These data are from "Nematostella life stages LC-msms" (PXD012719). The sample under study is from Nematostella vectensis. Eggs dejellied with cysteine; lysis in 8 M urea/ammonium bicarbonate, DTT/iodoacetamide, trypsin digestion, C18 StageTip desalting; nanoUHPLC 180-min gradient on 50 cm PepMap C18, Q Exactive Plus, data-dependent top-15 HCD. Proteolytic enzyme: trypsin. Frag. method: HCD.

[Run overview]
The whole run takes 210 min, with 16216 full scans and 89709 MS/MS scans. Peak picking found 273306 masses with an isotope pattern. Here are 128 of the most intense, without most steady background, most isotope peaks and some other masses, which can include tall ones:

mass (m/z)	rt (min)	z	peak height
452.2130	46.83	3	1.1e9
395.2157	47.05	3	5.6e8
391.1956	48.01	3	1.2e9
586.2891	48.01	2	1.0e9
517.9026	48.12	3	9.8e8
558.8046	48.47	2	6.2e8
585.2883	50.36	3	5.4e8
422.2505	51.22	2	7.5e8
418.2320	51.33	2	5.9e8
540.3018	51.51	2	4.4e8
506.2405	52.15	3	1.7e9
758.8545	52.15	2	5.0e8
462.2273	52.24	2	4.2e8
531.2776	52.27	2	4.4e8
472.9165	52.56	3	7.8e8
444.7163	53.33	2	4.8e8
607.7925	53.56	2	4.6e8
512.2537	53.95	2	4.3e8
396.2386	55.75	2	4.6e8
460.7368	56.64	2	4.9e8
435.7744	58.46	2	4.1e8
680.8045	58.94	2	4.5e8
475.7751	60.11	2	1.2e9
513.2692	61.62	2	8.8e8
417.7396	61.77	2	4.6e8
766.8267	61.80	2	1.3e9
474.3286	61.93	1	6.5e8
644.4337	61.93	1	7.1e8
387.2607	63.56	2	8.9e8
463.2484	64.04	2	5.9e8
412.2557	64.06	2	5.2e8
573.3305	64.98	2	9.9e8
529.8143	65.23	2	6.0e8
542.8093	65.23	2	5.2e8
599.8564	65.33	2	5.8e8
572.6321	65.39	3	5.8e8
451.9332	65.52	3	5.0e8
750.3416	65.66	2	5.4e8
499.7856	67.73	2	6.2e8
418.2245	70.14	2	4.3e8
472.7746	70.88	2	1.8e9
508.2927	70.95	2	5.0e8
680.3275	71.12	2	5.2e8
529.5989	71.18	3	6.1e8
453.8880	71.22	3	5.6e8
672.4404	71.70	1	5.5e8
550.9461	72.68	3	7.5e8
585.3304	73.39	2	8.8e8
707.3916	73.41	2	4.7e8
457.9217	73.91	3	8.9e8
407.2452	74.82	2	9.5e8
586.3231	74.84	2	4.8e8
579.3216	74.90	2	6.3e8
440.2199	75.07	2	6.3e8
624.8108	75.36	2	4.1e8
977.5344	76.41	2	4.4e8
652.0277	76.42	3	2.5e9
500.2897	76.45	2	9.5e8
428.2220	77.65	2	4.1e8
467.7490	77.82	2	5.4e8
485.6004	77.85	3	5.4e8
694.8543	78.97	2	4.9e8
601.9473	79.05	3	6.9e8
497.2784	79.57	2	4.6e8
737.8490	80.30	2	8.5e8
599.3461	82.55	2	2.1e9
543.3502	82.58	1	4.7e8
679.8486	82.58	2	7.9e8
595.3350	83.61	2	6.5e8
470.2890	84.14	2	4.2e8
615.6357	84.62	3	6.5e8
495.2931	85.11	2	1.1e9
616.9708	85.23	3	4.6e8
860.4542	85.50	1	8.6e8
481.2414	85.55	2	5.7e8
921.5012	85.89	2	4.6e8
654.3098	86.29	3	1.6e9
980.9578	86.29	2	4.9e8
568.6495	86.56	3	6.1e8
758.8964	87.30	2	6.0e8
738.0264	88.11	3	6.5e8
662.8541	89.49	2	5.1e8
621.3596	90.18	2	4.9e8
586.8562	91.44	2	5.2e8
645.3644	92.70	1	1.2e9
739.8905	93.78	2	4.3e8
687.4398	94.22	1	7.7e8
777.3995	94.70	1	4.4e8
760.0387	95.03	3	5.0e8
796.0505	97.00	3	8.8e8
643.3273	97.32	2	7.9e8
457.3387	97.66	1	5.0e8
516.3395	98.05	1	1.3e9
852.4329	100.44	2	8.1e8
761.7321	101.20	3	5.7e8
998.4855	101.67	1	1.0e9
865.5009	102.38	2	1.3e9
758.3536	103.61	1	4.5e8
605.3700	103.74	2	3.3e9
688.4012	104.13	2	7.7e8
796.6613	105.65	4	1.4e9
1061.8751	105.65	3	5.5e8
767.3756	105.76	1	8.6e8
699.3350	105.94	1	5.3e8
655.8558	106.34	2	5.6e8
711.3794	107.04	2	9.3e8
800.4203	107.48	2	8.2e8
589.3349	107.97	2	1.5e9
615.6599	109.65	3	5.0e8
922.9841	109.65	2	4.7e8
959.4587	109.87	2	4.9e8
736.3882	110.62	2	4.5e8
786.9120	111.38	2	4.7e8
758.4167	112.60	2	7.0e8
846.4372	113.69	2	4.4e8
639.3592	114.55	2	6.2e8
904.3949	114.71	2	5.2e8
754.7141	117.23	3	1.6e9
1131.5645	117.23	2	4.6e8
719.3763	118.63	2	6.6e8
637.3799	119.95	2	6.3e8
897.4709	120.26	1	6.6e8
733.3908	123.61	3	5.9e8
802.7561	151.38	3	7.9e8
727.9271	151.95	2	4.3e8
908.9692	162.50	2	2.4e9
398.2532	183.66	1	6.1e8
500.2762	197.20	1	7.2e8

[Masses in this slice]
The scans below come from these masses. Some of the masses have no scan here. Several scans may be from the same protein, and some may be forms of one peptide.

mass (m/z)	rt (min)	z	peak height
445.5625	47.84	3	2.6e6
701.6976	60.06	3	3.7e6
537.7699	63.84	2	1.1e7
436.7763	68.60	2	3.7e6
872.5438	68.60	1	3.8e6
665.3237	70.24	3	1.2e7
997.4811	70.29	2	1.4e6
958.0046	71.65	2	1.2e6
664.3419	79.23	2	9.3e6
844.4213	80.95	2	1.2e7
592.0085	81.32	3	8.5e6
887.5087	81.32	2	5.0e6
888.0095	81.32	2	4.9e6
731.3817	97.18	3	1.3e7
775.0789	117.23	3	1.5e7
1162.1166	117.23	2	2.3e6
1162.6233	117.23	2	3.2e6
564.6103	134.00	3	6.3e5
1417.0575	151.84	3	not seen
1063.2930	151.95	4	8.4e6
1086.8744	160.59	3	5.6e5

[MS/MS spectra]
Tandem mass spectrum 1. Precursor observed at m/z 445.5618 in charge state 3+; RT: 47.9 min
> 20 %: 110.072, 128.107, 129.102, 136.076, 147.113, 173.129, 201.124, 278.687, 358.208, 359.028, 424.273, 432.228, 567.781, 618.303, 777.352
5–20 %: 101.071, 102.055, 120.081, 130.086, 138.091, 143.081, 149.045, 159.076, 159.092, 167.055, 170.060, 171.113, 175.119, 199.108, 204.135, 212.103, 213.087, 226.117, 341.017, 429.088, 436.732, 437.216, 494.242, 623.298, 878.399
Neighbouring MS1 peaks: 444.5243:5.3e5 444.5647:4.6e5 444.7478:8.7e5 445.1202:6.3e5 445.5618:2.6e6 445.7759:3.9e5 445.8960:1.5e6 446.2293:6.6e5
Assignment: VTFDREQTPNK (confidence 99%)
Protein: Cadherin 1 (A0A4Y6A8A5)
Marked peaks: 101.07 immonium Q, 102.06 immonium E, 120.08 immonium F, 129.10 y1-H2O, 130.09 y1-NH3, 147.11 y1, 173.13 a2, 201.12 b2, 358.21 y3, 436.73 y7++, 494.24 y8++, 567.78 y9++, 618.30 y10++

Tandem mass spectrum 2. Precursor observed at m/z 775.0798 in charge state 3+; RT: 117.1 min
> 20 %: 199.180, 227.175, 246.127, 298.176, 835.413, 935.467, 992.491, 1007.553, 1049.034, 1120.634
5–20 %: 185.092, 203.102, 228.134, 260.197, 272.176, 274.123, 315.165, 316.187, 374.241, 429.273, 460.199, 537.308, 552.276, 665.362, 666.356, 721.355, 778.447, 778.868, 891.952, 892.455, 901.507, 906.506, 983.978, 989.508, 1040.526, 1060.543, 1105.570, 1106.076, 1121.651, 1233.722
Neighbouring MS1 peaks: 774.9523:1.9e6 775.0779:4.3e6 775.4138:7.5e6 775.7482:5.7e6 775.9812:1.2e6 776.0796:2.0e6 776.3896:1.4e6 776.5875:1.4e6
Assignment: ILLNSLLDFERDQTQYNLK (confidence 99%)
Protein: Cadherin 1 (A0A4Y6A8A5)
Marked peaks: 199.18 a2, 227.18 b2, 228.13 int. LN, 260.20 y2, 315.17 int. LNS, 374.24 y3, 537.31 y4, 665.36 y5, 721.36 y11++, 778.87 y12++, 835.41 y13++, 891.95 y14++, 892.46 y14++ M+1, 935.47 y15++, 983.98 y16-NH3++, 992.49 y16++, 1040.53 y17-NH3++, 1049.03 y17++, 1105.57 y18++, 1106.08 y18++ M+1

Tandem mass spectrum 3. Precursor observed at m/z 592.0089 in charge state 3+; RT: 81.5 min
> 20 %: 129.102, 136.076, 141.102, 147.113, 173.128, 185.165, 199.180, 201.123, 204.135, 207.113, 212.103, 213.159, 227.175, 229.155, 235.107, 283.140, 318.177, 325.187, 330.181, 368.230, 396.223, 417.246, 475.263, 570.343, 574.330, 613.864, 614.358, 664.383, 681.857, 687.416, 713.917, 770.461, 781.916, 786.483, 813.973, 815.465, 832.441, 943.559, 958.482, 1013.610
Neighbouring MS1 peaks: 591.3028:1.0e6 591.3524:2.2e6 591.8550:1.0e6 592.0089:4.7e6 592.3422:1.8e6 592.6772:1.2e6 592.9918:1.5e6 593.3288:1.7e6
Assignment: FSIVTSPVKGELVVNGK (confidence 99%)
Protein: Cadherin 1 (A0A4Y6A8A5)
Marked peaks: 129.10 y1-H2O, 147.11 y1, 204.14 y2, 207.11 a2, 235.11 b2, 318.18 y3, 330.18 b3-H2O, 417.25 y4, 570.34 y11++, 613.86 y12++, 664.38 y13++, 713.92 y14++, 770.46 y15++, 813.97 y16++, 815.47 y8, 943.56 y9

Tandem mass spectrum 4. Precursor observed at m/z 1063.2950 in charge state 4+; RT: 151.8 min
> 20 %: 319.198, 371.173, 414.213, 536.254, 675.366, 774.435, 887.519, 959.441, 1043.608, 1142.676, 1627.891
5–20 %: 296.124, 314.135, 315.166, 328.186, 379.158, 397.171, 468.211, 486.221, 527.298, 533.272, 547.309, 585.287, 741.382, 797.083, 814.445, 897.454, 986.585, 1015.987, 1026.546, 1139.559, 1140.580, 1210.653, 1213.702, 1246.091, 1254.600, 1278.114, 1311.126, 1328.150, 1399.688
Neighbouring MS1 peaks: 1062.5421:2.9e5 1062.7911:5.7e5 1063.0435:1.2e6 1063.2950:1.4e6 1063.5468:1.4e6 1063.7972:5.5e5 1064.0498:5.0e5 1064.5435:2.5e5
Assignment: IDVINANDHFPYFDQQLYSVQIPESTAVGVLVQEVTAK isolated at M+2 (confidence 90%)
Protein: Cadherin 1 (A0A4Y6A8A5)
Marked peaks: 296.12 int. PES-H2O, 314.14 int. PES, 315.17 int. SVQ, 319.20 y3, 328.19 b3, 486.22 int. PESTA, 533.27 int. QQLY, 547.31 y5, 585.29 int. PESTAV, 675.37 y6, 774.44 y7, 814.45 y16++, 887.52 y8, 959.44 b16++, 986.59 y9, 1015.99 b17++, 1043.61 y10, 1142.68 y11, 1246.09 b21-NH3++, 1254.60 b21++, 1311.13 b22++, 1627.89 y16

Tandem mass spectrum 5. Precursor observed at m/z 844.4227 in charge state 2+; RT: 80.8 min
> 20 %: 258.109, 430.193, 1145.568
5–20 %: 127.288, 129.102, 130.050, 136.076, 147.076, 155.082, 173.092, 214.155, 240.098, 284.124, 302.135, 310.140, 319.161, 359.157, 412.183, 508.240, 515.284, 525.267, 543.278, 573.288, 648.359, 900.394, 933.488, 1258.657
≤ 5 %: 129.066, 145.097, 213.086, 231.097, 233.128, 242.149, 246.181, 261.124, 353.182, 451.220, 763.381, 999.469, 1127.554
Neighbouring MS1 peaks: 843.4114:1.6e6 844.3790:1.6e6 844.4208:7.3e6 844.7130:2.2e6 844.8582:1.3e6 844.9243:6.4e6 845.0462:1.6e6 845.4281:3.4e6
Assignment: ATEQIPDGLDSTVDVK (confidence 99%)
Protein: Cadherin 1 (A0A4Y6A8A5)
Marked peaks: 129.10 y1-H2O, 145.10 a2, 155.08 b2-H2O, 173.09 b2, 213.09 int. PD, 214.16 int. QI-CO, 231.10 int. TE, 240.10 int. EQ-H2O, 242.15 int. QI, 246.18 y2, 258.11 int. EQ, 284.12 b3-H2O, 302.14 b3, 359.16 int. TEQ, 412.18 b4-H2O, 430.19 b4, 515.28 a5, 525.27 b5-H2O, 543.28 b5, 573.29 y11++, 648.36 y6, 763.38 y7, 933.49 y9, 1127.55 y11-H2O, 1145.57 y11, 1258.66 y12

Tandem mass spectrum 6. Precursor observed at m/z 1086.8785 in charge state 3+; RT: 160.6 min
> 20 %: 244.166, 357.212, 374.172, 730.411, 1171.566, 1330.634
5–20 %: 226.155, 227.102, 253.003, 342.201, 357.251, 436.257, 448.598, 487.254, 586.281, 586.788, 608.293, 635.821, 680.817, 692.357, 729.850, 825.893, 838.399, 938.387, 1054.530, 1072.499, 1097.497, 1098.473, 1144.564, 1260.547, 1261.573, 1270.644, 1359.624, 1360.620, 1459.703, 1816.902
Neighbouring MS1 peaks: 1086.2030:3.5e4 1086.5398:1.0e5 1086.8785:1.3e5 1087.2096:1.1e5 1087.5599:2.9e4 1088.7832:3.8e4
Assignment: GMPPLQGDETAYVVIEILDANDNAPEFIPK isolated at M+2 (confidence 90%)
Protein: Cadherin 1 (A0A4Y6A8A5)
Marked peaks: 226.16 y2-H2O, 227.10 int. PE, 244.17 y2, 342.20 int. VIE, 357.25 y3, 374.17 int. PEF, 436.26 int. PPLQ, 487.25 int. PEFI, 608.29 y11++, 730.41 y6, 1097.50 b11, 1144.56 y10, 1260.55 b12, 1330.63 y12, 1359.62 b13, 1360.62 b13 M+1

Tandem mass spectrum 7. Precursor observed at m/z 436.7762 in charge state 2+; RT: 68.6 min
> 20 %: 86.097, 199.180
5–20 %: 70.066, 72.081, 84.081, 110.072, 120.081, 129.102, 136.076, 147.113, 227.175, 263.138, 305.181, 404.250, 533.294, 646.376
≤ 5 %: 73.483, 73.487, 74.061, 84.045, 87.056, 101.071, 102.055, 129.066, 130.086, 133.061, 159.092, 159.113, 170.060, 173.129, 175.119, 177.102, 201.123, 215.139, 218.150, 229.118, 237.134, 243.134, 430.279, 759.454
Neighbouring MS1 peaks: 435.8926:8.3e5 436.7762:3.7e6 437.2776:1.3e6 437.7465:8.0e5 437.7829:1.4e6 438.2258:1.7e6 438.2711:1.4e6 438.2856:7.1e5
Assignment: LLLEVSAK (confidence 99%)
Protein: Cadherin 1 (A0A4Y6A8A5)
Marked peaks: 72.08 immonium V, 84.05 immonium E-H2O, 84.08 immonium K-NH3, 86.10 immonium L/I, 102.06 immonium E, 129.10 y1-H2O, 130.09 y1-NH3, 147.11 y1, 199.18 a2, 201.12 y2-NH3, 215.14 int. LE-CO, 218.15 y2, 227.18 b2, 229.12 int. EV, 243.13 int. LE, 305.18 y3, 404.25 y4, 533.29 y5, 646.38 y6, 759.45 y7

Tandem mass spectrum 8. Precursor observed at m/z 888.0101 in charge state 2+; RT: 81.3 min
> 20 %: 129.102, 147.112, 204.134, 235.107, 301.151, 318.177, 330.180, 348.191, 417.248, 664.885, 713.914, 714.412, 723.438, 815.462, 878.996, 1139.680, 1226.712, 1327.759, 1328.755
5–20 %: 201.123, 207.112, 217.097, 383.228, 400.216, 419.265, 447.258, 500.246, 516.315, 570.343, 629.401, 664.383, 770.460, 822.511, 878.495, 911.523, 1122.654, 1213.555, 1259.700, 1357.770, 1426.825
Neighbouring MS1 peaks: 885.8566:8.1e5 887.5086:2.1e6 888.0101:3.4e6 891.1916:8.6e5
Assignment: FSIVTSPVKGELVVNGK isolated at M+1 (confidence 99%)
Protein: Cadherin 1 (A0A4Y6A8A5)
Marked peaks: 129.10 y1-H2O, 147.11 y1, 201.12 int. SI, 204.13 y2, 207.11 a2, 217.10 b2-H2O, 235.11 b2, 301.15 y3-NH3, 318.18 y3, 330.18 b3-H2O, 348.19 b3, 400.22 y4-NH3, 417.25 y4, 419.27 a4, 447.26 b4, 516.32 y5, 570.34 y11++, 629.40 y6, 664.38 y13++, 664.89 y13++ M+1, 713.91 y14++, 714.41 y14++ M+1, 770.46 y15++, 815.46 y8, 878.50 parent-H2O++, 879.00 parent-NH3++, 1122.65 y11-NH3, 1139.68 y11, 1226.71 y12, 1327.76 y13, 1328.76 y13 M+1, 1357.77 b13, 1426.83 y14

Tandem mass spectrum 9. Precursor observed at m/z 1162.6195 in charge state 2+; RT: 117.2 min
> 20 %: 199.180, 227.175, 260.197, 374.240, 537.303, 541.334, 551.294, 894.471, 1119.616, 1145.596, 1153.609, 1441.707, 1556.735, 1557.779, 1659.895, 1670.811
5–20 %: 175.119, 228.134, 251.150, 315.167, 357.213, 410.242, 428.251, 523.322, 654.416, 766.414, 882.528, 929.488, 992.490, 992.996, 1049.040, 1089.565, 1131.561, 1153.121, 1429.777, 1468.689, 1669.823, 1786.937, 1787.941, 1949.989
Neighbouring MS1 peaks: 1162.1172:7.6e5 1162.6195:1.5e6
Assignment: ILLNSLLDFERDQTQYNLK isolated at M+1 (confidence 99%)
Protein: Cadherin 1 (A0A4Y6A8A5)
Marked peaks: 199.18 a2, 227.18 b2, 228.13 int. LN, 260.20 y2, 315.17 int. LNS, 357.21 y3-NH3, 374.24 y3, 428.25 int. LLNS, 523.32 b5-H2O, 537.30 y4, 541.33 b5, 654.42 b6, 766.41 y6, 882.53 b8, 894.47 y7, 992.49 y16++, 993.00 y16++ M+1, 1049.04 y17++, 1153.12 parent-H2O++, 1153.61 parent-NH3++, 1429.78 b12, 1441.71 y11, 1556.74 y12, 1669.82 y13, 1786.94 b15, 1787.94 b15 M+1, 1949.99 b16

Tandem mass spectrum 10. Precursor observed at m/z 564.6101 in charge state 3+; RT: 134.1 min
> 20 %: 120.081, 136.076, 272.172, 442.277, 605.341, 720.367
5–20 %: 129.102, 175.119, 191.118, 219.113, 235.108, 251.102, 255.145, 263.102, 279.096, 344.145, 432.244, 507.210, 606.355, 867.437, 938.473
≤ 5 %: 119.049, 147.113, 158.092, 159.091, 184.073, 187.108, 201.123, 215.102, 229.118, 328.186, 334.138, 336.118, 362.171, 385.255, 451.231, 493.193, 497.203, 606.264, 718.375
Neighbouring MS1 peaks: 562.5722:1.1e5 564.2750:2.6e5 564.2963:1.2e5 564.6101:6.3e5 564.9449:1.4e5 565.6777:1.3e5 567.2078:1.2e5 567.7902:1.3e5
Assignment: YDLDVFAFDYGIPR isolated at M+1 (confidence 99%)
Protein: Cadherin 1 (A0A4Y6A8A5)
Marked peaks: 120.08 immonium F, 136.08 immonium Y, 158.09 y1-NH3, 175.12 y1, 187.11 int. DV-CO, 191.12 int. FA-CO, 201.12 int. DL-CO, 215.10 int. DV, 219.11 int. FA, 229.12 int. DL, 235.11 int. FD-CO, 251.10 a2, 255.15 y2-NH3, 263.10 int. FD, 272.17 y2, 279.10 b2, 328.19 int. LDV, 334.14 int. AFD, 336.12 int. DYG, 344.15 int. DLD, 362.17 int. DVF, 385.26 y3, 442.28 y4, 497.20 int. AFDY, 507.21 b4, 605.34 y5, 720.37 y6, 867.44 y7, 938.47 y8

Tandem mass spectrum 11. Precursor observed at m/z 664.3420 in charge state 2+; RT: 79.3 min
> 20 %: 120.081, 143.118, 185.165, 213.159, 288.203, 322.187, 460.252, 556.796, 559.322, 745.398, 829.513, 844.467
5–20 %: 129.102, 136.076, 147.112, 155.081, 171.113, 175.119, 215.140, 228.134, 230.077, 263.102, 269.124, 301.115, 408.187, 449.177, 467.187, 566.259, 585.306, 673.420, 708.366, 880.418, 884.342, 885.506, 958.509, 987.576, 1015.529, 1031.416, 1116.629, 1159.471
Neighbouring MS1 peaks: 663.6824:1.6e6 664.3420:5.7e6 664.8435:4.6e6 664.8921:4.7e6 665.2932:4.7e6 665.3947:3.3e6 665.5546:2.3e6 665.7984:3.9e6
Assignment: ASGPGNVWVGDIR (confidence 99%)
Protein: Cadherin 1 (A0A4Y6A8A5)
Marked peaks: 155.08 int. GP, 175.12 y1, 269.12 int. PGN, 288.20 y2, 460.25 y4, 467.19 b6-NH3, 556.80 y10++, 559.32 y5, 566.26 b7-NH3, 585.31 y11++, 745.40 y6, 844.47 y7, 958.51 y8, 1015.53 y9

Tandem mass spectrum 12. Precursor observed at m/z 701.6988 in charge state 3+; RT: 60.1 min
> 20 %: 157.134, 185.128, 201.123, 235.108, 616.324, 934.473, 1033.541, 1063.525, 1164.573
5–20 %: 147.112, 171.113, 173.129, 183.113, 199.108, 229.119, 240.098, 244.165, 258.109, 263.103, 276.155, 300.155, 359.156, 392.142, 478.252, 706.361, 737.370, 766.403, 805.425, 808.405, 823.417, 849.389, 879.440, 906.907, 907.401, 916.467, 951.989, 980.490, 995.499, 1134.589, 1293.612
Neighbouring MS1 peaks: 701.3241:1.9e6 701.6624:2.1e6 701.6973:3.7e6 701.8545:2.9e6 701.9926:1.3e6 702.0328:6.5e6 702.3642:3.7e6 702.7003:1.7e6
Assignment: LSASVDGIIHVSDANDHKPK (confidence 90%)
Protein: Cadherin 1 (A0A4Y6A8A5)
Marked peaks: 147.11 y1, 173.13 a2, 183.11 b2-H2O, 201.12 b2, 244.17 y2, 823.42 y15++, 916.47 y17++, 951.99 y18++, 995.50 y19++
Apparently also in the isolation window: GNPTVEVEVTTEK (2+), giving 276.16 y2, 478.25 y4, 706.36 y6, 805.43 y7, 934.47 y8, 1033.54 y9, 1134.59 y10

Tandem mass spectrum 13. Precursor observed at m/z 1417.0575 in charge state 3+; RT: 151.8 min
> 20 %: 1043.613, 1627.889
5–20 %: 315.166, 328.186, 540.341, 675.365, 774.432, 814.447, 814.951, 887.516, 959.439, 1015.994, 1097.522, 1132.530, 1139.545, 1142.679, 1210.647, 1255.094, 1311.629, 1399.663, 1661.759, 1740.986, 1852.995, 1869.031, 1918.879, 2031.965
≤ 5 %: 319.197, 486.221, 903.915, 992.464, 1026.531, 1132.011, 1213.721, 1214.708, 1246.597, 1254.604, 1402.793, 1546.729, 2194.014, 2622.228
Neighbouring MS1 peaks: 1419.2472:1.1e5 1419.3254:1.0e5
Assignment: IDVINANDHFPYFDQQLYSVQIPESTAVGVLVQEVTAK isolated at M+1 (confidence 90%); alternatively IDVINANDHFPYFDQQLYSVQ(+0.98)IPESTAVGVLVQEVTAK (confidence 5%)
Either deamidation, or the instrument picked a heavier isotope.
Protein: Cadherin 1 (A0A4Y6A8A5)
Marked peaks, taking the likeliest candidate: 315.17 int. SVQ, 319.20 y3, 328.19 b3, 486.22 int. PESTA, 675.37 y6, 774.43 y7, 814.45 y16++, 814.95 y16++ M+1, 887.52 y8, 959.44 b16++, 992.46 b9, 1015.99 b17++, 1043.61 y10, 1097.52 b18++, 1132.01 b19-H2O++, 1132.53 b19-NH3++, 1139.55 b10, 1142.68 y11, 1213.72 y12, 1254.60 b21++, 1399.66 b12, 1546.73 b13, 1627.89 y16, 1661.76 b14, 1740.99 y17, 1869.03 y18, 2194.01 b18

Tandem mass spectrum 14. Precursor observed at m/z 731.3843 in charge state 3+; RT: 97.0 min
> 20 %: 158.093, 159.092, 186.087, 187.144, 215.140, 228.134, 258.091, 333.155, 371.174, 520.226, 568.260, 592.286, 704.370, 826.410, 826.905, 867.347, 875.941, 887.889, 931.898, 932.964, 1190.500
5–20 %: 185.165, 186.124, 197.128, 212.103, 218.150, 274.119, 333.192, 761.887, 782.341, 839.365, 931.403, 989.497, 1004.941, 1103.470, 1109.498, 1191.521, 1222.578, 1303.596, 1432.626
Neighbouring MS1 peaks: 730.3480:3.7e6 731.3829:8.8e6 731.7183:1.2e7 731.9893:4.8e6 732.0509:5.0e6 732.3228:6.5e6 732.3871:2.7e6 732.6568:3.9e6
Assignment: LTINVEDVNDNRPYFLAAK (confidence 90%)
Protein: Cadherin 1 (A0A4Y6A8A5)
Marked peaks: 187.14 a2, 197.13 b2-H2O, 215.14 b2, 218.15 y2, 704.37 y12++, 761.89 y13++, 826.41 y14++, 826.91 y14++ M+1, 875.94 y15++, 932.96 y16++, 989.50 y17++

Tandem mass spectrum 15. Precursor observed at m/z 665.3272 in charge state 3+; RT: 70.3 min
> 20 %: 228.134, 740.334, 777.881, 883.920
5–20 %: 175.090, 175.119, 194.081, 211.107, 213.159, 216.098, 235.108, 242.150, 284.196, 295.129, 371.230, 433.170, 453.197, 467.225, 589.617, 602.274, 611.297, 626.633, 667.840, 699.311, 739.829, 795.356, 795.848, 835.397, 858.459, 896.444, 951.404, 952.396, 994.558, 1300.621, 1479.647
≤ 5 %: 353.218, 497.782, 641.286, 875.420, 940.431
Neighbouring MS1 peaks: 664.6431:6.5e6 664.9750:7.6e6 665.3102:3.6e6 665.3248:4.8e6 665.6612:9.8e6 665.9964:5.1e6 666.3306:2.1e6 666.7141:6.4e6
Assignment: VQPDGYIITGDRPDYER (confidence 90%)
Protein: Cadherin 1 (A0A4Y6A8A5)
Marked peaks: 175.12 y1, 211.11 b2-NH3, 228.13 b2, 433.17 int. PDGY, 467.23 y3, 589.62 y15+++, 611.30 y10++, 667.84 y11++, 777.88 y13++, 883.92 y15++

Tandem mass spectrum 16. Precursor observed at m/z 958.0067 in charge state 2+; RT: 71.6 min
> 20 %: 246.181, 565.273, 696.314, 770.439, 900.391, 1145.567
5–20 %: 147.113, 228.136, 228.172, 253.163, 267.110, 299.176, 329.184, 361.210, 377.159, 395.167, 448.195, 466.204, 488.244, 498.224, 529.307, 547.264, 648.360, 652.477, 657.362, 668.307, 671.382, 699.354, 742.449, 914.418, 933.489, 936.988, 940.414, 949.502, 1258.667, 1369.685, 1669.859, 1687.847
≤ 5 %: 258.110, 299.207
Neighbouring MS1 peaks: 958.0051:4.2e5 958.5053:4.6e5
Against scan 5, the neutral mass is about 227.17 Da heavier. Recurring here: that scan's y2, y6, y9, y11 and y12. Shifted by that mass: that scan's b3 to 529.31 (b5 here), b4 to 657.36 (b6 here), b5 to 770.44 (b7 here).
Assignment: VKATEQIPDGLDSTVDVK (confidence 99%)
Protein: Cadherin 1 (A0A4Y6A8A5)
Marked peaks: 147.11 y1, 228.17 b2, 246.18 y2, 258.11 int. EQ, 299.21 b3, 361.21 y3, 498.22 int. PDGLD, 529.31 b5, 648.36 y6, 657.36 b6, 742.45 a7, 770.44 b7, 933.49 y9, 949.50 parent-NH3++, 1145.57 y11, 1258.67 y12, 1369.69 y13-NH3, 1669.86 b16, 1687.85 y16

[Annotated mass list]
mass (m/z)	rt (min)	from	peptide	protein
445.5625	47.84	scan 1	VTFDREQTPNK	Cadherin 1 (A0A4Y6A8A5)
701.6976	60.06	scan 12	LSASVDGIIHVSDANDHKPK	Cadherin 1 (A0A4Y6A8A5)
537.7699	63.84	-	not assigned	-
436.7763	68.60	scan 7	LLLEVSAK	Cadherin 1 (A0A4Y6A8A5)
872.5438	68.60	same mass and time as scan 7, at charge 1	LLLEVSAK	Cadherin 1 (A0A4Y6A8A5)
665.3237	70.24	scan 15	VQPDGYIITGDRPDYER	Cadherin 1 (A0A4Y6A8A5)
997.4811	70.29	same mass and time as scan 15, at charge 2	VQPDGYIITGDRPDYER	Cadherin 1 (A0A4Y6A8A5)
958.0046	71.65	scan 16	VKATEQIPDGLDSTVDVK	Cadherin 1 (A0A4Y6A8A5)
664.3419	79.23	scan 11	ASGPGNVWVGDIR	Cadherin 1 (A0A4Y6A8A5)
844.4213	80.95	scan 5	ATEQIPDGLDSTVDVK	Cadherin 1 (A0A4Y6A8A5)
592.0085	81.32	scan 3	FSIVTSPVKGELVVNGK	Cadherin 1 (A0A4Y6A8A5)
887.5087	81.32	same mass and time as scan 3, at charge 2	FSIVTSPVKGELVVNGK	Cadherin 1 (A0A4Y6A8A5)
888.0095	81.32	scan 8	FSIVTSPVKGELVVNGK isolated at M+1	Cadherin 1 (A0A4Y6A8A5)
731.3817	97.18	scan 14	LTINVEDVNDNRPYFLAAK	Cadherin 1 (A0A4Y6A8A5)
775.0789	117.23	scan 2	ILLNSLLDFERDQTQYNLK	Cadherin 1 (A0A4Y6A8A5)
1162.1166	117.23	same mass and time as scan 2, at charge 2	ILLNSLLDFERDQTQYNLK	Cadherin 1 (A0A4Y6A8A5)
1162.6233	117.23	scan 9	ILLNSLLDFERDQTQYNLK isolated at M+1	Cadherin 1 (A0A4Y6A8A5)
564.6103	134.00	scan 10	YDLDVFAFDYGIPR isolated at M+1	Cadherin 1 (A0A4Y6A8A5)
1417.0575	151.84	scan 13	IDVINANDHFPYFDQQLYSVQIPESTAVGVLVQEVTAK isolated at M+1	Cadherin 1 (A0A4Y6A8A5)
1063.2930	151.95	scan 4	IDVINANDHFPYFDQQLYSVQIPESTAVGVLVQEVTAK isolated at M+2	Cadherin 1 (A0A4Y6A8A5)
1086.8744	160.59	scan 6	GMPPLQGDETAYVVIEILDANDNAPEFIPK isolated at M+2	Cadherin 1 (A0A4Y6A8A5)

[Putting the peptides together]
- Scans 1, 2, 3, 4, 5, 6, 7, 8, 9, 10, 11, 12, 13, 14, 15 and 16: 13 peptides of Cadherin 1 (A0A4Y6A8A5). These scans cover residues 1905-1918, 1993-2067, 2345-2363, 2431-2438, 2519-2535, 2722-2738, 2829-2841, 2949-2959, 2974-2993 and 3075-3104 of its 4356 residues.